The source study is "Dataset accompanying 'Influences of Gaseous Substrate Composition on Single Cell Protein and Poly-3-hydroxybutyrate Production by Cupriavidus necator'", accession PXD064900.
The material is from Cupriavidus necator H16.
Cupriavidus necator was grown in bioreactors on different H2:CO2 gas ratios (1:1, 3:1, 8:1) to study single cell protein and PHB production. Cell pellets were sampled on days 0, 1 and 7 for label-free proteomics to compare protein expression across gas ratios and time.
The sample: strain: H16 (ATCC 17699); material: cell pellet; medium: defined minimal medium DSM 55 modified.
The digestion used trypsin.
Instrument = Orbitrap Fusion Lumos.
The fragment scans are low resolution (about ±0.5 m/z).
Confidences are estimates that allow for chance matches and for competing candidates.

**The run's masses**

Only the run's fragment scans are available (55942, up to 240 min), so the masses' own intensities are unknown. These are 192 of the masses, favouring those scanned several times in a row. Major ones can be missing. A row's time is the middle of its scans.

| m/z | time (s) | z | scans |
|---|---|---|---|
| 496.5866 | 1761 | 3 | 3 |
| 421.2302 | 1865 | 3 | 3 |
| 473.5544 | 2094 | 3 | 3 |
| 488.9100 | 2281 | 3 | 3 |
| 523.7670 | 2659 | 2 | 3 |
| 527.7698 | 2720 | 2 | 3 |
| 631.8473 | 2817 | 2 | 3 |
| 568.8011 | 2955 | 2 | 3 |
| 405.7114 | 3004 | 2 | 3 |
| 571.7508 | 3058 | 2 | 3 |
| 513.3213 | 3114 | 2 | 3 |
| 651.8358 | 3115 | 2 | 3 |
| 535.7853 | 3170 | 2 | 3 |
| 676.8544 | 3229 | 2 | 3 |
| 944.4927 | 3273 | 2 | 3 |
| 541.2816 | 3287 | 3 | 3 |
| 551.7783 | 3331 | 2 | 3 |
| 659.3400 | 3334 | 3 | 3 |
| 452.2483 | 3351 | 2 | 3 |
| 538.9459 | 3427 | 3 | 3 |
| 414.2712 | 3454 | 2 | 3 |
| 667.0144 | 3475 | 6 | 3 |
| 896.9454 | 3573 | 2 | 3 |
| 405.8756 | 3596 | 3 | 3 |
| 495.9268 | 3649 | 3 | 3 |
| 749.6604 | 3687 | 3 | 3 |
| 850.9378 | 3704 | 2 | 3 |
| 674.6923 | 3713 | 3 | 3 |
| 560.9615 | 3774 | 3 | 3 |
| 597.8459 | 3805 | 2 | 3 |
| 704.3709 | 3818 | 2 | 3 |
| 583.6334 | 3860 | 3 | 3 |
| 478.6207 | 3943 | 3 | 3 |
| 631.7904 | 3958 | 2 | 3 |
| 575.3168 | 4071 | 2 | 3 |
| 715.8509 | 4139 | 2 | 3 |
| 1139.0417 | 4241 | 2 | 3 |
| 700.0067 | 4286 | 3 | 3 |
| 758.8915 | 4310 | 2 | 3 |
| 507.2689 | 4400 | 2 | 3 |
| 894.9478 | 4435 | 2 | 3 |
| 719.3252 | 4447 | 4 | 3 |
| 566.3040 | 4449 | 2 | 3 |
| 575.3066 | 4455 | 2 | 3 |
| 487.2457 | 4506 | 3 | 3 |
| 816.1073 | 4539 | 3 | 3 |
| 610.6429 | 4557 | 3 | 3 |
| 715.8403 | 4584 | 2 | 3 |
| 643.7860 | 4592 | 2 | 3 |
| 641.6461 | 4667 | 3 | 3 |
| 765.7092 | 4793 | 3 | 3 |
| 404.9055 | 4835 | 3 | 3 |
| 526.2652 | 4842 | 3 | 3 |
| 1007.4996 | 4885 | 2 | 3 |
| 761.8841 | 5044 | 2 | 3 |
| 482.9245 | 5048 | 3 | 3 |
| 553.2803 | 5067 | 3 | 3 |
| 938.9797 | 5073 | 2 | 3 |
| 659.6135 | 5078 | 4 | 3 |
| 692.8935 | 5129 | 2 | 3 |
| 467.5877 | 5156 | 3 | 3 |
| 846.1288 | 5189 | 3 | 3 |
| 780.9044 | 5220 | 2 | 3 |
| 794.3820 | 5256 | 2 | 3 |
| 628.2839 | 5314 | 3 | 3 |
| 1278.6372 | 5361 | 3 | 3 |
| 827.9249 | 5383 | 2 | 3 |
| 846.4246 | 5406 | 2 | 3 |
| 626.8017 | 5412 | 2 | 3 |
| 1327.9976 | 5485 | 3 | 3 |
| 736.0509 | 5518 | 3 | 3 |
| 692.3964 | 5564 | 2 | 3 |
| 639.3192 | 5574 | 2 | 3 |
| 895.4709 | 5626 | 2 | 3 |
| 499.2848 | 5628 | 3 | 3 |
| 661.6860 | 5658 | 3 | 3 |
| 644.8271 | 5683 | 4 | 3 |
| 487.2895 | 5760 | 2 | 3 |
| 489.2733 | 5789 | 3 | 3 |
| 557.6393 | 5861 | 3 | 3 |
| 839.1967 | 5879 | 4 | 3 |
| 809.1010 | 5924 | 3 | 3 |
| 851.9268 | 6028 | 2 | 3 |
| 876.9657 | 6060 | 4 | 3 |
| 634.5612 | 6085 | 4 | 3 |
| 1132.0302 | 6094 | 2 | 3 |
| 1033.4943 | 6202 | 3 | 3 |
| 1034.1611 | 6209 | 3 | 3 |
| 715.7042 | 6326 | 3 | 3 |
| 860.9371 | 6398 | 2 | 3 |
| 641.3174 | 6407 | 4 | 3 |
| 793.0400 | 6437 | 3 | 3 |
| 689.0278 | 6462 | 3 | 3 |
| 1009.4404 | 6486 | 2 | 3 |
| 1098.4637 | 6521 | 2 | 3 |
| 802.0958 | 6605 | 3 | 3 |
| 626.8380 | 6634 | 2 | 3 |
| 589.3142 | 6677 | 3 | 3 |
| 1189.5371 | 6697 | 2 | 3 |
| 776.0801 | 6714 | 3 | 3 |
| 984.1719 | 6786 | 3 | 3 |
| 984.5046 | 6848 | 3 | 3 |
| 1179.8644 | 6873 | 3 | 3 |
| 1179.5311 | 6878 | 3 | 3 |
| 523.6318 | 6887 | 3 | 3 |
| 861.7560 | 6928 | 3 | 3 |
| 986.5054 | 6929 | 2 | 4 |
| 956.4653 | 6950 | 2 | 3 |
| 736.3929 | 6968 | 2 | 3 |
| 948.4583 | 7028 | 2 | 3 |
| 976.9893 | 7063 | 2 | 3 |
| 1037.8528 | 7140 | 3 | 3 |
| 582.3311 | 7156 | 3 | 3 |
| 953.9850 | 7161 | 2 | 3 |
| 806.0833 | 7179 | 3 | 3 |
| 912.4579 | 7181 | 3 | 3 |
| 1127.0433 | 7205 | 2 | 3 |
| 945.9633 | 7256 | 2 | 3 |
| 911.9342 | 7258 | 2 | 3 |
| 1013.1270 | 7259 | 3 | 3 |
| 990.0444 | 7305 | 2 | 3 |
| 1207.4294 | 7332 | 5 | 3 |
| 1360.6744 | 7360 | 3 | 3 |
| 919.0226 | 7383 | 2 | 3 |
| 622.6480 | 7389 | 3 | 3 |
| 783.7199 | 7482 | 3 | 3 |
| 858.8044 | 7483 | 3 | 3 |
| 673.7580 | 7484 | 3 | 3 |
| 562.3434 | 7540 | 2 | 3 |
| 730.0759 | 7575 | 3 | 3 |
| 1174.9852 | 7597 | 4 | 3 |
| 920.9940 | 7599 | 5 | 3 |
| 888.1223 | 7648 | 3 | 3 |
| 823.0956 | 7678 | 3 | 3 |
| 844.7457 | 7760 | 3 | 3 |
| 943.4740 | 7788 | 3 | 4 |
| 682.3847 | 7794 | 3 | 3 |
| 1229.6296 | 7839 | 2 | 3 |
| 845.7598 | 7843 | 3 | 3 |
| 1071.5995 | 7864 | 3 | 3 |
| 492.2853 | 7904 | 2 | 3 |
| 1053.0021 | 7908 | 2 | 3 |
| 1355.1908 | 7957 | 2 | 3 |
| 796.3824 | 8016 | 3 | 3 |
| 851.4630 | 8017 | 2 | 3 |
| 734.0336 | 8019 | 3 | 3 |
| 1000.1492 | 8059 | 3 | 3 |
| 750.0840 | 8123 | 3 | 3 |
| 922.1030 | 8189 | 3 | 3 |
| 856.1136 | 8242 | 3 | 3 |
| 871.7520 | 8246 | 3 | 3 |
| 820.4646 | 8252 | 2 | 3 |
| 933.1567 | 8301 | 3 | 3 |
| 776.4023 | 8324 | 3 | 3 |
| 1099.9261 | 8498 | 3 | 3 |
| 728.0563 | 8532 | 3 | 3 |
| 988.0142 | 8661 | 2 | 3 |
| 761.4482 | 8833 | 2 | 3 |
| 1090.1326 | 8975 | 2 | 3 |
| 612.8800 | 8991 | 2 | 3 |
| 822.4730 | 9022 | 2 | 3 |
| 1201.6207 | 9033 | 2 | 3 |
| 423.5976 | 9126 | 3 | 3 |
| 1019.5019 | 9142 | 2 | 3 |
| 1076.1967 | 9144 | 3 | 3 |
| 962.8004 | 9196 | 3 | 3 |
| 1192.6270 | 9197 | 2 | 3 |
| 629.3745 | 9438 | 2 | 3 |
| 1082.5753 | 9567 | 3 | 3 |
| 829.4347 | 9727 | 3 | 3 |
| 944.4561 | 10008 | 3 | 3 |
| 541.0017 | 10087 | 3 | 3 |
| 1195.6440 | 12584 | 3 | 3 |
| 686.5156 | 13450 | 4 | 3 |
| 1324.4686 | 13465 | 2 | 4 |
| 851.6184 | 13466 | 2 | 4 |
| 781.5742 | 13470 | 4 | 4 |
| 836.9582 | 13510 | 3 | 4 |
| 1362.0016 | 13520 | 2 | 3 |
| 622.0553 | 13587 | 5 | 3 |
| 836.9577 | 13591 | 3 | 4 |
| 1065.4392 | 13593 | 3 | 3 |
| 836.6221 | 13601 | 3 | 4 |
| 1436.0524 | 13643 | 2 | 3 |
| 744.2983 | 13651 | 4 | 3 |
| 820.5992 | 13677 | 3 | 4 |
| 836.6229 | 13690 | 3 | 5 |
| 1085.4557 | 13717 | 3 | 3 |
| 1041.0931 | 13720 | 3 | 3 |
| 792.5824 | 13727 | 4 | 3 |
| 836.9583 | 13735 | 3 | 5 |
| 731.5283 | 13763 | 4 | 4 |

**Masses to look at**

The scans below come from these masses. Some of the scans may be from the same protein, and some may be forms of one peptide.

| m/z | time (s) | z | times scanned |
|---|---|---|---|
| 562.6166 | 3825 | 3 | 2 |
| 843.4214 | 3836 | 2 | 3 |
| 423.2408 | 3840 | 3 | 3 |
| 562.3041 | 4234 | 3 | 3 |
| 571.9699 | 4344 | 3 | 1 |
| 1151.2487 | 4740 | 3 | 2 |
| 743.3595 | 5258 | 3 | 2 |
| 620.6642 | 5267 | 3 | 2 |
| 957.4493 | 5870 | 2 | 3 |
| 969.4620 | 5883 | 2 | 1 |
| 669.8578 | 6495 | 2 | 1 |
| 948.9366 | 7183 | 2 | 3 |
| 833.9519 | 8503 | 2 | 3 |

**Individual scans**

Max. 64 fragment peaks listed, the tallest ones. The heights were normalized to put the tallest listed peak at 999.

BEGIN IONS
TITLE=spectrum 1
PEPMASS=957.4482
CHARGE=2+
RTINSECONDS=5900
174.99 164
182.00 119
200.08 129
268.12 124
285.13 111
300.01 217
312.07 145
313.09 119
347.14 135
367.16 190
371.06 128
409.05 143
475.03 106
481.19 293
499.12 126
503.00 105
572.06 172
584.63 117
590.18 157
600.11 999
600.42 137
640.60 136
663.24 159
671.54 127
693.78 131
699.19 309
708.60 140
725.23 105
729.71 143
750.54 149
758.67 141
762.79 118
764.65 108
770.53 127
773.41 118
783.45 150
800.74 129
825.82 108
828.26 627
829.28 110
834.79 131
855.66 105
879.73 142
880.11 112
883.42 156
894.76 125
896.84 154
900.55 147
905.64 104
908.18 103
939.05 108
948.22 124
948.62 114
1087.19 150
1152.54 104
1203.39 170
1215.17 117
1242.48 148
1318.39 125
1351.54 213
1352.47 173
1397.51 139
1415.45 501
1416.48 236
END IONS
Assignment: QAIADPDDM[Oxidation]IEVPGVGDR
Reliability: 99%
Protein: Cell division protein FtsA (ftsA, Q0K6M8)
Marked peaks: y1 174.99, b2-H2O 182.00, b2 200.08, a3 285.13, y3 347.14, b5 499.12, y5 503.00, y6 600.11, y7 699.19, y8 828.26, y8 iso1 829.28, precursor-H2O²⁺ 948.22, y11 1203.39, y12 1318.39, y13-H2O 1397.51, y13 1415.45, y13 iso1 1416.48

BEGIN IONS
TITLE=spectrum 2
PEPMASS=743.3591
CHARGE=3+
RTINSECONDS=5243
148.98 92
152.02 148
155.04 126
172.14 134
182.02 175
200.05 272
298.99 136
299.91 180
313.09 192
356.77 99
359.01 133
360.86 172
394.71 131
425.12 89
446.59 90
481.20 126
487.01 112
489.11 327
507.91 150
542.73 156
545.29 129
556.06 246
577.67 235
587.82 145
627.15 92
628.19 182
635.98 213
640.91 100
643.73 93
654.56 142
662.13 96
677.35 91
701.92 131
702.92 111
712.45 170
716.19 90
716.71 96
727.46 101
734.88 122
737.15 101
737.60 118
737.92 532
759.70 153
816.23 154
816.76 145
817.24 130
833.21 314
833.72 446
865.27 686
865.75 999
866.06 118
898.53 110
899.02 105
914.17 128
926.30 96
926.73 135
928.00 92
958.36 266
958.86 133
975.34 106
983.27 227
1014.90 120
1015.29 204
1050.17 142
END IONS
Assignment: QAIADPDDM[Oxidation]IEVPGVGDRGTR
Reliability: 99%
Protein: Cell division protein FtsA (ftsA, Q0K6M8)
Marked peaks: b2-H2O 182.02, b2 200.05, b3 313.09, b5-H2O 481.20, y4 489.11, y12²⁺ 628.19, y13²⁺ 701.92, b14²⁺ 734.88, precursor-H2O³⁺ 737.60, y15²⁺ 816.76, y16²⁺ 865.75, y18²⁺ 958.36, y19²⁺ 1015.29

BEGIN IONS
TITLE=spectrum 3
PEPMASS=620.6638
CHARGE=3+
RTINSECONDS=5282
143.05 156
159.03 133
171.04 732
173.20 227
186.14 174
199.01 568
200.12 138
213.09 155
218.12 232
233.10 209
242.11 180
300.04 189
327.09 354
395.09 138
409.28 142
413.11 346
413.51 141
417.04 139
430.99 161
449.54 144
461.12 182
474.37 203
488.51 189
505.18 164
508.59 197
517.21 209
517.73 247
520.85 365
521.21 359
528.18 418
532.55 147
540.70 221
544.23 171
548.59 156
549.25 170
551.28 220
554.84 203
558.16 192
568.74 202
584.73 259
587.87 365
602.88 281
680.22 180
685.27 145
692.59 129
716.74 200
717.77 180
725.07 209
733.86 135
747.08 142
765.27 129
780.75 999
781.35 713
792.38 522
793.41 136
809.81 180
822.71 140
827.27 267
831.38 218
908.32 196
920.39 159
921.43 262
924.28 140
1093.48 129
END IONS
Assignment: TPTPDAEDIKIQYGIAK
Reliability: 99%
Protein: Cell division protein FtsA (ftsA, Q0K6M8)
Marked peaks: a2 171.04, b2 199.01, y2 218.12, b3 300.04, y9²⁺ 517.73, y14³⁺ 520.85, y5 551.28, b14²⁺ 765.27, y14²⁺ 780.75, y7 792.38, y7 iso1 793.41, b8 827.27, y15²⁺ 831.38

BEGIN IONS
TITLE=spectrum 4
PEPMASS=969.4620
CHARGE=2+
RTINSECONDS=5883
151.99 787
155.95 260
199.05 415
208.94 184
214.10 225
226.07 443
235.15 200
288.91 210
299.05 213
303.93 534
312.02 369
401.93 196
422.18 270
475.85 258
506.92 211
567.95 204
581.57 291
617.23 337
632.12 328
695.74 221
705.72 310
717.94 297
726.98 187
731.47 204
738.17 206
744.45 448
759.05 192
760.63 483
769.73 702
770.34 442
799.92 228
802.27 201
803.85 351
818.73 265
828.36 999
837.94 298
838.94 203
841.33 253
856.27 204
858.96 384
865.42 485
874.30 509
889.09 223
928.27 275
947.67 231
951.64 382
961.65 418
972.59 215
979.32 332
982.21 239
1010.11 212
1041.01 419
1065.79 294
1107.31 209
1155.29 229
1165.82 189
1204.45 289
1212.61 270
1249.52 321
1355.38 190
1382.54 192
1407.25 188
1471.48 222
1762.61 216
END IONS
Assignment: unidentified

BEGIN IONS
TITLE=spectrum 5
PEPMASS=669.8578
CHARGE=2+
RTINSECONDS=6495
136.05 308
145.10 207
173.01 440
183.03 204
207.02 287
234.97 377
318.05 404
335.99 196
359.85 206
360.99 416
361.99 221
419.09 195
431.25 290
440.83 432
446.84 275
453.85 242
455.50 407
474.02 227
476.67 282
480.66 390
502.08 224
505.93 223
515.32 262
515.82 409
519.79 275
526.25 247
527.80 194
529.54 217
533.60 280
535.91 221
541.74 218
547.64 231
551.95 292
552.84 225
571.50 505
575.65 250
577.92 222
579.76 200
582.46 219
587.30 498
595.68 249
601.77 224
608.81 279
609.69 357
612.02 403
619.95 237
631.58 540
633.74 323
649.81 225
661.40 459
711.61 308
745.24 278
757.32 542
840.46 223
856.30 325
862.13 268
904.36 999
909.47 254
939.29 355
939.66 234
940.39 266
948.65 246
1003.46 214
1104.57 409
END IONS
Assignment: YATVM[Oxidation]GLLLEGR
Reliability: 99%
Protein: Cell division protein FtsA (ftsA, Q0K6M8)
Marked peaks: a2 207.02, b2 234.97, b3-H2O 318.05, b3 335.99, y3 360.99, y4 474.02, y9²⁺ 502.08, y5 587.30, y7 757.32, y8 904.36, y9 1003.46, y10 1104.57

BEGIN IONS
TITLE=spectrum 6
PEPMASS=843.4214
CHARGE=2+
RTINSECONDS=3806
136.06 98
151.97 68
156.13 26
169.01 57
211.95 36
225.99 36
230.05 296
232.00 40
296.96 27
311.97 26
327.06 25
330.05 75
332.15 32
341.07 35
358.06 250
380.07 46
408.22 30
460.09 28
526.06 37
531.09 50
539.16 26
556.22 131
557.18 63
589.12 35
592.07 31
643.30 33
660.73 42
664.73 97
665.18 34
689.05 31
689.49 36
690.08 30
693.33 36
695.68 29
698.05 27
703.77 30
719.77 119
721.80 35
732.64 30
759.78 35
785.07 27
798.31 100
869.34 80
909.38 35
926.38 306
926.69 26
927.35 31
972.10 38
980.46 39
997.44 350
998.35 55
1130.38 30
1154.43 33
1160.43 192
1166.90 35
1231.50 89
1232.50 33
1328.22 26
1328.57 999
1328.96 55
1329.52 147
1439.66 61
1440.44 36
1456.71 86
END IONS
Assignment: TQQPAYAGAGNAPNLGR
Reliability: 99%
Protein: Hypothetical membrane spanning protein (H16_A0446, Q0KEH5)
Marked peaks: imm(Y) 136.06, b2-H2O 211.95, b2 230.05, y2 232.00, y3-H2O 327.06, a3 330.05, b3-NH3 341.07, b3 358.06, b5 526.06, y5-NH3 539.16, y5 556.22, y5 iso1 557.18, y14²⁺ 664.73, y8 798.31, y9 869.34, y10-NH3 909.38, y10 926.38, y11-NH3 980.46, y11 997.44, y11 iso1 998.35, b12 1130.38, y12 1160.43, y13 1231.50, y13 iso1 1232.50, y14 1328.57, y15-NH3 1439.66, y15 1456.71

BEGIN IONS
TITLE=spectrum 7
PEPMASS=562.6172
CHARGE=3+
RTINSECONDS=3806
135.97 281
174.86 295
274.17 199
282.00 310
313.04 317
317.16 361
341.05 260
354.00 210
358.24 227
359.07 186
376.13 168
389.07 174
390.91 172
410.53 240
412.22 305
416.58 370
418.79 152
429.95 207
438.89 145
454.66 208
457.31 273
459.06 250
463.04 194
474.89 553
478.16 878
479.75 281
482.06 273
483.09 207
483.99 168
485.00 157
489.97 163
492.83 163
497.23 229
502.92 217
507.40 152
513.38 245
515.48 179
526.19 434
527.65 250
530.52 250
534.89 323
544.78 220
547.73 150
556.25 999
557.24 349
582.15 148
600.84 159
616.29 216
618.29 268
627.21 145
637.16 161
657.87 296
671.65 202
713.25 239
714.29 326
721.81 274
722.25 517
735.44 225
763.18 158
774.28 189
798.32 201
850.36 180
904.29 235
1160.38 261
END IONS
Same neutral mass as scan 6, in a different charge state and at about the same time. The peaks in common include that scan's b3, b5, y5, y8 and y12.
Assignment: TQQPAYAGAGNAPNLGR
Reliability: 98%
Protein: Hypothetical membrane spanning protein (H16_A0446, Q0KEH5)
Marked peaks: imm(Y) 135.97, y1 174.86, b3-NH3 341.05, b3 358.24, y4 459.06, b5 526.19, b11²⁺ 530.52, y5 556.25, y5 iso1 557.24, y13²⁺ 616.29, y6 627.21, y8 798.32, y12 1160.38

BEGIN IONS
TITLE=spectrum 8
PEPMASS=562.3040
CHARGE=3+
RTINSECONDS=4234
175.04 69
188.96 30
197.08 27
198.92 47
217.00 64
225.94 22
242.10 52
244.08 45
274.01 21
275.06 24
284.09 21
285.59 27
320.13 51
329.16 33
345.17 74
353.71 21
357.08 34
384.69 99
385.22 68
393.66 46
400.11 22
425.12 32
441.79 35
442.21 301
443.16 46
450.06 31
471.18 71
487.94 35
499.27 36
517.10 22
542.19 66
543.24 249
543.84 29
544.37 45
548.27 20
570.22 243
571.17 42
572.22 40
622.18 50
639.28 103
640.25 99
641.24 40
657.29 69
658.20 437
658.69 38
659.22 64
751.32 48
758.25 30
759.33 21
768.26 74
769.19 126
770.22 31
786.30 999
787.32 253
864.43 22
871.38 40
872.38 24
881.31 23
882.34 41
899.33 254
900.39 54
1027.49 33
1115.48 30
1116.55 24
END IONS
Assignment: RINSVSELQDTPAVR
Reliability: 99%
Protein: Large ribosomal subunit protein uL30 (rpmD, Q0K637)
Marked peaks: y1 175.04, a2 242.10, y2 274.01, b5²⁺ 285.59, y3 345.17, b7-H2O²⁺ or y7-H2O²⁺ 384.69, y4-NH3 425.12, y4 442.21, b4 471.18, y5 543.24, b5 570.22, b5 iso1 571.17, b6-H2O 639.28, b6 657.29, y6 658.20, y7 or b7 786.30, y8 or b8 899.33, b9 1027.49, y10 1115.48, y10 iso1 1116.55

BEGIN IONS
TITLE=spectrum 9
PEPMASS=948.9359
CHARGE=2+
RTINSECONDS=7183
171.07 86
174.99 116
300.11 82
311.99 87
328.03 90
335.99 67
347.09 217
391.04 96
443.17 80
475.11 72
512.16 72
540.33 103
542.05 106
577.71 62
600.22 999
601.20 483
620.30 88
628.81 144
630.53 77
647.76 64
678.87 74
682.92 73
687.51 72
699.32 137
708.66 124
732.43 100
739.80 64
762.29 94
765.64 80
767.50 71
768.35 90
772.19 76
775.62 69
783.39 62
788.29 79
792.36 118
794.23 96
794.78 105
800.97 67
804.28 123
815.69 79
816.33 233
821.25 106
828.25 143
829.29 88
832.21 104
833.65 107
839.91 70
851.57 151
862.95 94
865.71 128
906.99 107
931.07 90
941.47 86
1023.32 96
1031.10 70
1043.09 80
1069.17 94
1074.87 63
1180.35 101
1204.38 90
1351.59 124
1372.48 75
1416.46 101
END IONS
Compared with scan 1, this peptide measures about 17.02 Da lighter. Recurring here: scan 1's y1, y3, y6, y7 and y8.
Assignment: [Gln->pyro-Glu]-QAIADPDDM[Oxidation]IEVPGVGDR
Reliability: 99%
Protein: Cell division protein FtsA (ftsA, Q0K6M8)
Marked peaks: y1 174.99, y3 347.09, y6 600.22, y6 iso1 601.20, y7 699.32, b8-NH3 or y15-H2O²⁺ 792.36, y8 828.25, y8 iso1 829.29, y9 941.47, b11-H2O 1180.35

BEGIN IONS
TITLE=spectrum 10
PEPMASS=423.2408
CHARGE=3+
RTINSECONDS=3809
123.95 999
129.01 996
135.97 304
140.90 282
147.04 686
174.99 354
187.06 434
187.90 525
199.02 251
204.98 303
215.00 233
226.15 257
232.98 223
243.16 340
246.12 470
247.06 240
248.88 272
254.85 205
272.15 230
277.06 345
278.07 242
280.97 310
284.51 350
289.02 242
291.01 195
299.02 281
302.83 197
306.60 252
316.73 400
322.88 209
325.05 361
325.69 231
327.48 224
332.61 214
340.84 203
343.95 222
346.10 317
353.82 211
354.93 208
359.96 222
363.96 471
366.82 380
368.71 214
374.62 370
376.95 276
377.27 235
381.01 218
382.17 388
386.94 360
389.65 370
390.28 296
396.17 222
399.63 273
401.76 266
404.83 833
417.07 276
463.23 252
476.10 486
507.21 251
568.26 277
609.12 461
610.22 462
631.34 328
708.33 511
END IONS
Assignment: GM[Oxidation]INKVSYLVK
Reliability: 90%
Protein: Large ribosomal subunit protein uL30 (rpmD, Q0K637)
Marked peaks: y1-H2O 129.01, imm(Y) 135.97, y1 147.04, b2 204.98, y2 246.12, b5²⁺ 280.97, y8²⁺ 476.10, y5 609.12, y6 708.33

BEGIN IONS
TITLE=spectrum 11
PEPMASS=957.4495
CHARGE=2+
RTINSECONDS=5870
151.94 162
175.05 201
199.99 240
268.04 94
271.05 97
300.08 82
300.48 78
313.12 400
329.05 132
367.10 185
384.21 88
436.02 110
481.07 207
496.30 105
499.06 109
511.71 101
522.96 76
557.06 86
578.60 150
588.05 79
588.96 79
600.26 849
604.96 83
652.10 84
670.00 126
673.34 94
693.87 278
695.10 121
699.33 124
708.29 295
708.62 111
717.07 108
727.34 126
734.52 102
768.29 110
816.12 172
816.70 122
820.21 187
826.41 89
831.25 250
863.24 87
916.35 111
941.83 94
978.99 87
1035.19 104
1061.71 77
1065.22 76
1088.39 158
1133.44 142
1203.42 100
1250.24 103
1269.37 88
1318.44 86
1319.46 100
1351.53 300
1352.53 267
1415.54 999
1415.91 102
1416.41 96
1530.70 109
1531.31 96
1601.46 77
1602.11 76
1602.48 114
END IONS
The same precursor as scan 1. The peaks in common include scan 1's b2, b5, y1, y6, y7, y11, y12 and y13.
Assignment: QAIADPDDM[Oxidation]IEVPGVGDR
Reliability: 99%
Protein: Cell division protein FtsA (ftsA, Q0K6M8)
Marked peaks: y1 175.05, b2 199.99, b3 313.12, y3-H2O 329.05, b4-NH3 367.10, b4 384.21, b5 499.06, y6 600.26, y7 699.33, y13²⁺ 708.29, b8 826.41, y10 1088.39, y11 1203.42, y12 1318.44, y13 1415.54, y14 1530.70, y15 1601.46

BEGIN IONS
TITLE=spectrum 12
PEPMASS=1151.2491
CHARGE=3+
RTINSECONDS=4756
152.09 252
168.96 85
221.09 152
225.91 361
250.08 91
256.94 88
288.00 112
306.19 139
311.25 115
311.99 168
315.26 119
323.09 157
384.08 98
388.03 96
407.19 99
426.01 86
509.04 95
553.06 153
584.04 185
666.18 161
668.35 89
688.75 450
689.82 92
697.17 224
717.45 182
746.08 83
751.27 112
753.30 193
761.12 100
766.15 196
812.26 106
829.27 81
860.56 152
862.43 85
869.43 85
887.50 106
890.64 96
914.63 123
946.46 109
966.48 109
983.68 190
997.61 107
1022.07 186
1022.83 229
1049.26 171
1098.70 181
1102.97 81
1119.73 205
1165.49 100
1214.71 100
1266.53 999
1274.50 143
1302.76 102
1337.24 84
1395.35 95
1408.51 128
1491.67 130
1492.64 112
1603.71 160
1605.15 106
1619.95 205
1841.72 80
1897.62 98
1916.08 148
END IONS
Assignment: QQAPQPTSPTQQAQQPAQQAAPATAGAAGAAAAAAPK
Reliability: 90%
Protein: Hypothetical membrane spanning protein (H16_A0446, Q0KEH5)
Marked peaks: b3-NH3 311.25, y3 315.26, b4-H2O 407.19, b7 751.27, y11 869.43, y13 997.61, b19²⁺ 1022.83, b20-H2O²⁺ 1049.26, y14 1098.70, y16 1266.53, b14 1491.67, b14 iso1 1492.64, b35²⁺ 1605.15, b15 1619.95, b18 1916.08

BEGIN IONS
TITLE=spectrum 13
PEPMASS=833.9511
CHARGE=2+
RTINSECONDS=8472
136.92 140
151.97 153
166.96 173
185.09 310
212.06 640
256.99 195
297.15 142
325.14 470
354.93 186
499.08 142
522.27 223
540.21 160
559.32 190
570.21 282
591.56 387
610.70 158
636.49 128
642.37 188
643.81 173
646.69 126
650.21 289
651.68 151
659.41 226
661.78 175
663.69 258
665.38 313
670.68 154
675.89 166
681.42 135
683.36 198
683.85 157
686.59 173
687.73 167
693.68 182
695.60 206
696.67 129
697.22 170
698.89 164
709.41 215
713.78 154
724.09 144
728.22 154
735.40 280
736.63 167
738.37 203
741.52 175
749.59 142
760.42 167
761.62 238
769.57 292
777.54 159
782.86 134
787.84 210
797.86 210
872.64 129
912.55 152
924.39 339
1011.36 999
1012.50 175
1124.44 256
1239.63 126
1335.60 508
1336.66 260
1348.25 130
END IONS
Assignment: LAFPNISTGIYAFPR
Reliability: 90%
Protein: Macro domain-containing protein in gbd 3'region (Q44020)
Marked peaks: b2-H2O 166.96, b2 185.09, y14²⁺ 777.54, y8 924.39, y9 1011.36, y9 iso1 1012.50, y10 1124.44, y12 1335.60, y12 iso1 1336.66

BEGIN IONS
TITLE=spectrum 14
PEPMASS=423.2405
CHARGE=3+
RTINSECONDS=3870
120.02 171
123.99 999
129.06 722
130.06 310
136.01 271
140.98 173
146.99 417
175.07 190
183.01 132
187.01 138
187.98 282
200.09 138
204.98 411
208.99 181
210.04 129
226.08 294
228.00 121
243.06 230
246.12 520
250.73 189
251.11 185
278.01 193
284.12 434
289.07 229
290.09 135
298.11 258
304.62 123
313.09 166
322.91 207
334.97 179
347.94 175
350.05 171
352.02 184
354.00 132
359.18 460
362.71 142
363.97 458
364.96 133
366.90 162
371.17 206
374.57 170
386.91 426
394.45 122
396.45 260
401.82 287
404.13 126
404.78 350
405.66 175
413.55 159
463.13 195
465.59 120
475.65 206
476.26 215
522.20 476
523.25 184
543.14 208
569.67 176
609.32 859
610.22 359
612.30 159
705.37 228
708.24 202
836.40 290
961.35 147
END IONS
Same precursor as scan 10. The peaks in common include that scan's b2, y1, y2, y5 and y8²⁺.
Assignment: GM[Oxidation]INKVSYLVK
Reliability: 99%
Protein: Large ribosomal subunit protein uL30 (rpmD, Q0K637)
Marked peaks: y1-H2O 129.06, imm(Y) 136.01, y1 146.99, b2-H2O 187.01, b2 204.98, y2 246.12, y3 359.18, a4 or y10³⁺ 404.13, y8²⁺ 476.26, y4 522.20, y4 iso1 523.25, y5 609.32, y5 iso1 610.22, y7 836.40

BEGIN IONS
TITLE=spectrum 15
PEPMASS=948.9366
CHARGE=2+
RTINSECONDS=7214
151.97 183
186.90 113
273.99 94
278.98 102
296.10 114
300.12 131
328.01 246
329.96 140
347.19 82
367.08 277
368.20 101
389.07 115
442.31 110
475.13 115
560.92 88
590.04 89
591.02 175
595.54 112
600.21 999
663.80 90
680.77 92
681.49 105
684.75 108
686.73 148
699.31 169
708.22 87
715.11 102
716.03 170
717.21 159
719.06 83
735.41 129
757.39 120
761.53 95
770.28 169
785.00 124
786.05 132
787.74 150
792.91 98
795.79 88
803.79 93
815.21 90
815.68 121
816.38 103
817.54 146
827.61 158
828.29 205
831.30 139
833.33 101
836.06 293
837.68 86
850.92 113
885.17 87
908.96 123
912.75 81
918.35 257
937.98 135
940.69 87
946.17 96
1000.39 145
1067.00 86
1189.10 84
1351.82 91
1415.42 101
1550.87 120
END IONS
Same precursor as scan 9. The peaks in common include that scan's y3, y6, y7 and y8.
Assignment: [Gln->pyro-Glu]-QAIADPDDM[Oxidation]IEVPGVGDR
Reliability: 90%
Protein: Cell division protein FtsA (ftsA, Q0K6M8)
Marked peaks: b3-NH3 278.98, b3 296.10, y3-NH3 329.96, y3 347.19, b4 367.08, y6 600.21, y7 699.31, y13²⁺ 708.22, y8 828.29, y13 1415.42

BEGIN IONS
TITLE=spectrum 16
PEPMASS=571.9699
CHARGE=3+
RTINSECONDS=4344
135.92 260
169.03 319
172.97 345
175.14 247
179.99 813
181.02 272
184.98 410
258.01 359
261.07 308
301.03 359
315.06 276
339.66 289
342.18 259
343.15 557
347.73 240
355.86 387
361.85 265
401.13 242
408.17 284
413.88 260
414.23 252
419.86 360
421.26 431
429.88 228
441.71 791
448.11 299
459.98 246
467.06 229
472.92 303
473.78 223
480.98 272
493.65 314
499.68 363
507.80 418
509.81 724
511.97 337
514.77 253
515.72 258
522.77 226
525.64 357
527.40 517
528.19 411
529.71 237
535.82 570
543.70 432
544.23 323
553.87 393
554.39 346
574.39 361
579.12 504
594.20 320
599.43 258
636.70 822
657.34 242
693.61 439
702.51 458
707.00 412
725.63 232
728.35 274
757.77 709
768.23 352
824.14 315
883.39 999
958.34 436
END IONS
Assignment: AEGAIDAGNM[Oxidation]LKPALAR
Reliability: 99%
Protein: Chaperone protein ClpB (clpB1, Q0K9H5)
Marked peaks: a2 172.97, y1 175.14, b3 258.01, y3-NH3 342.18, b8²⁺ 343.15, a5 414.23, y9²⁺ 515.72, y5 527.40, y10²⁺ 543.70, b12²⁺ 594.20, y12²⁺ 636.70, y13²⁺ 693.61, y15²⁺ 757.77

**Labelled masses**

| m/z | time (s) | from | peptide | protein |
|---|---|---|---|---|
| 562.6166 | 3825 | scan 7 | TQQPAYAGAGNAPNLGR | Hypothetical membrane spanning protein (Q0KEH5) |
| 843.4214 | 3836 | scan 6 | TQQPAYAGAGNAPNLGR | Hypothetical membrane spanning protein (Q0KEH5) |
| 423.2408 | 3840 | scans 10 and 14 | GM[Oxidation]INKVSYLVK | rpmD |
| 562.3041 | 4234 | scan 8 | RINSVSELQDTPAVR | rpmD |
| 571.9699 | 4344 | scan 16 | AEGAIDAGNM[Oxidation]LKPALAR | clpB1 |
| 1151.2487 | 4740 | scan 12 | QQAPQPTSPTQQAQQPAQQAAPATAGAAGAAAAAAPK | Hypothetical membrane spanning protein (Q0KEH5) |
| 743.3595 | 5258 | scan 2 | QAIADPDDM[Oxidation]IEVPGVGDRGTR | ftsA |
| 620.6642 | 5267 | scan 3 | TPTPDAEDIKIQYGIAK | ftsA |
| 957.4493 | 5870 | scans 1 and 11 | QAIADPDDM[Oxidation]IEVPGVGDR | ftsA |
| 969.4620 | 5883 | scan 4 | unknown | - |
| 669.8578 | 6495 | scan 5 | YATVM[Oxidation]GLLLEGR | ftsA |
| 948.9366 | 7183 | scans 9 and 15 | [Gln->pyro-Glu]-QAIADPDDM[Oxidation]IEVPGVGDR | ftsA |
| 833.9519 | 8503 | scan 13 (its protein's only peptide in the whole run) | LAFPNISTGIYAFPR | Macro domain-containing protein in gbd 3'region (Q44020) (rests on one peptide) |

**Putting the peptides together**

- Scans 1, 2, 3, 5, 9, 11 and 15: 4 peptides of Cell division protein FtsA (ftsA, Q0K6M8). These scans cover residues 248-285 and 368-379 of its 410 residues.
- Scans 6, 7 and 12: 2 peptides of Hypothetical membrane spanning protein (H16_A0446, Q0KEH5). These scans cover residues 47-83 and 143-159 of its 329 residues.
- Scans 8, 10 and 14: 2 peptides of Large ribosomal subunit protein uL30 (rpmD, Q0K637). These scans cover residues 32-57 of its 60 residues.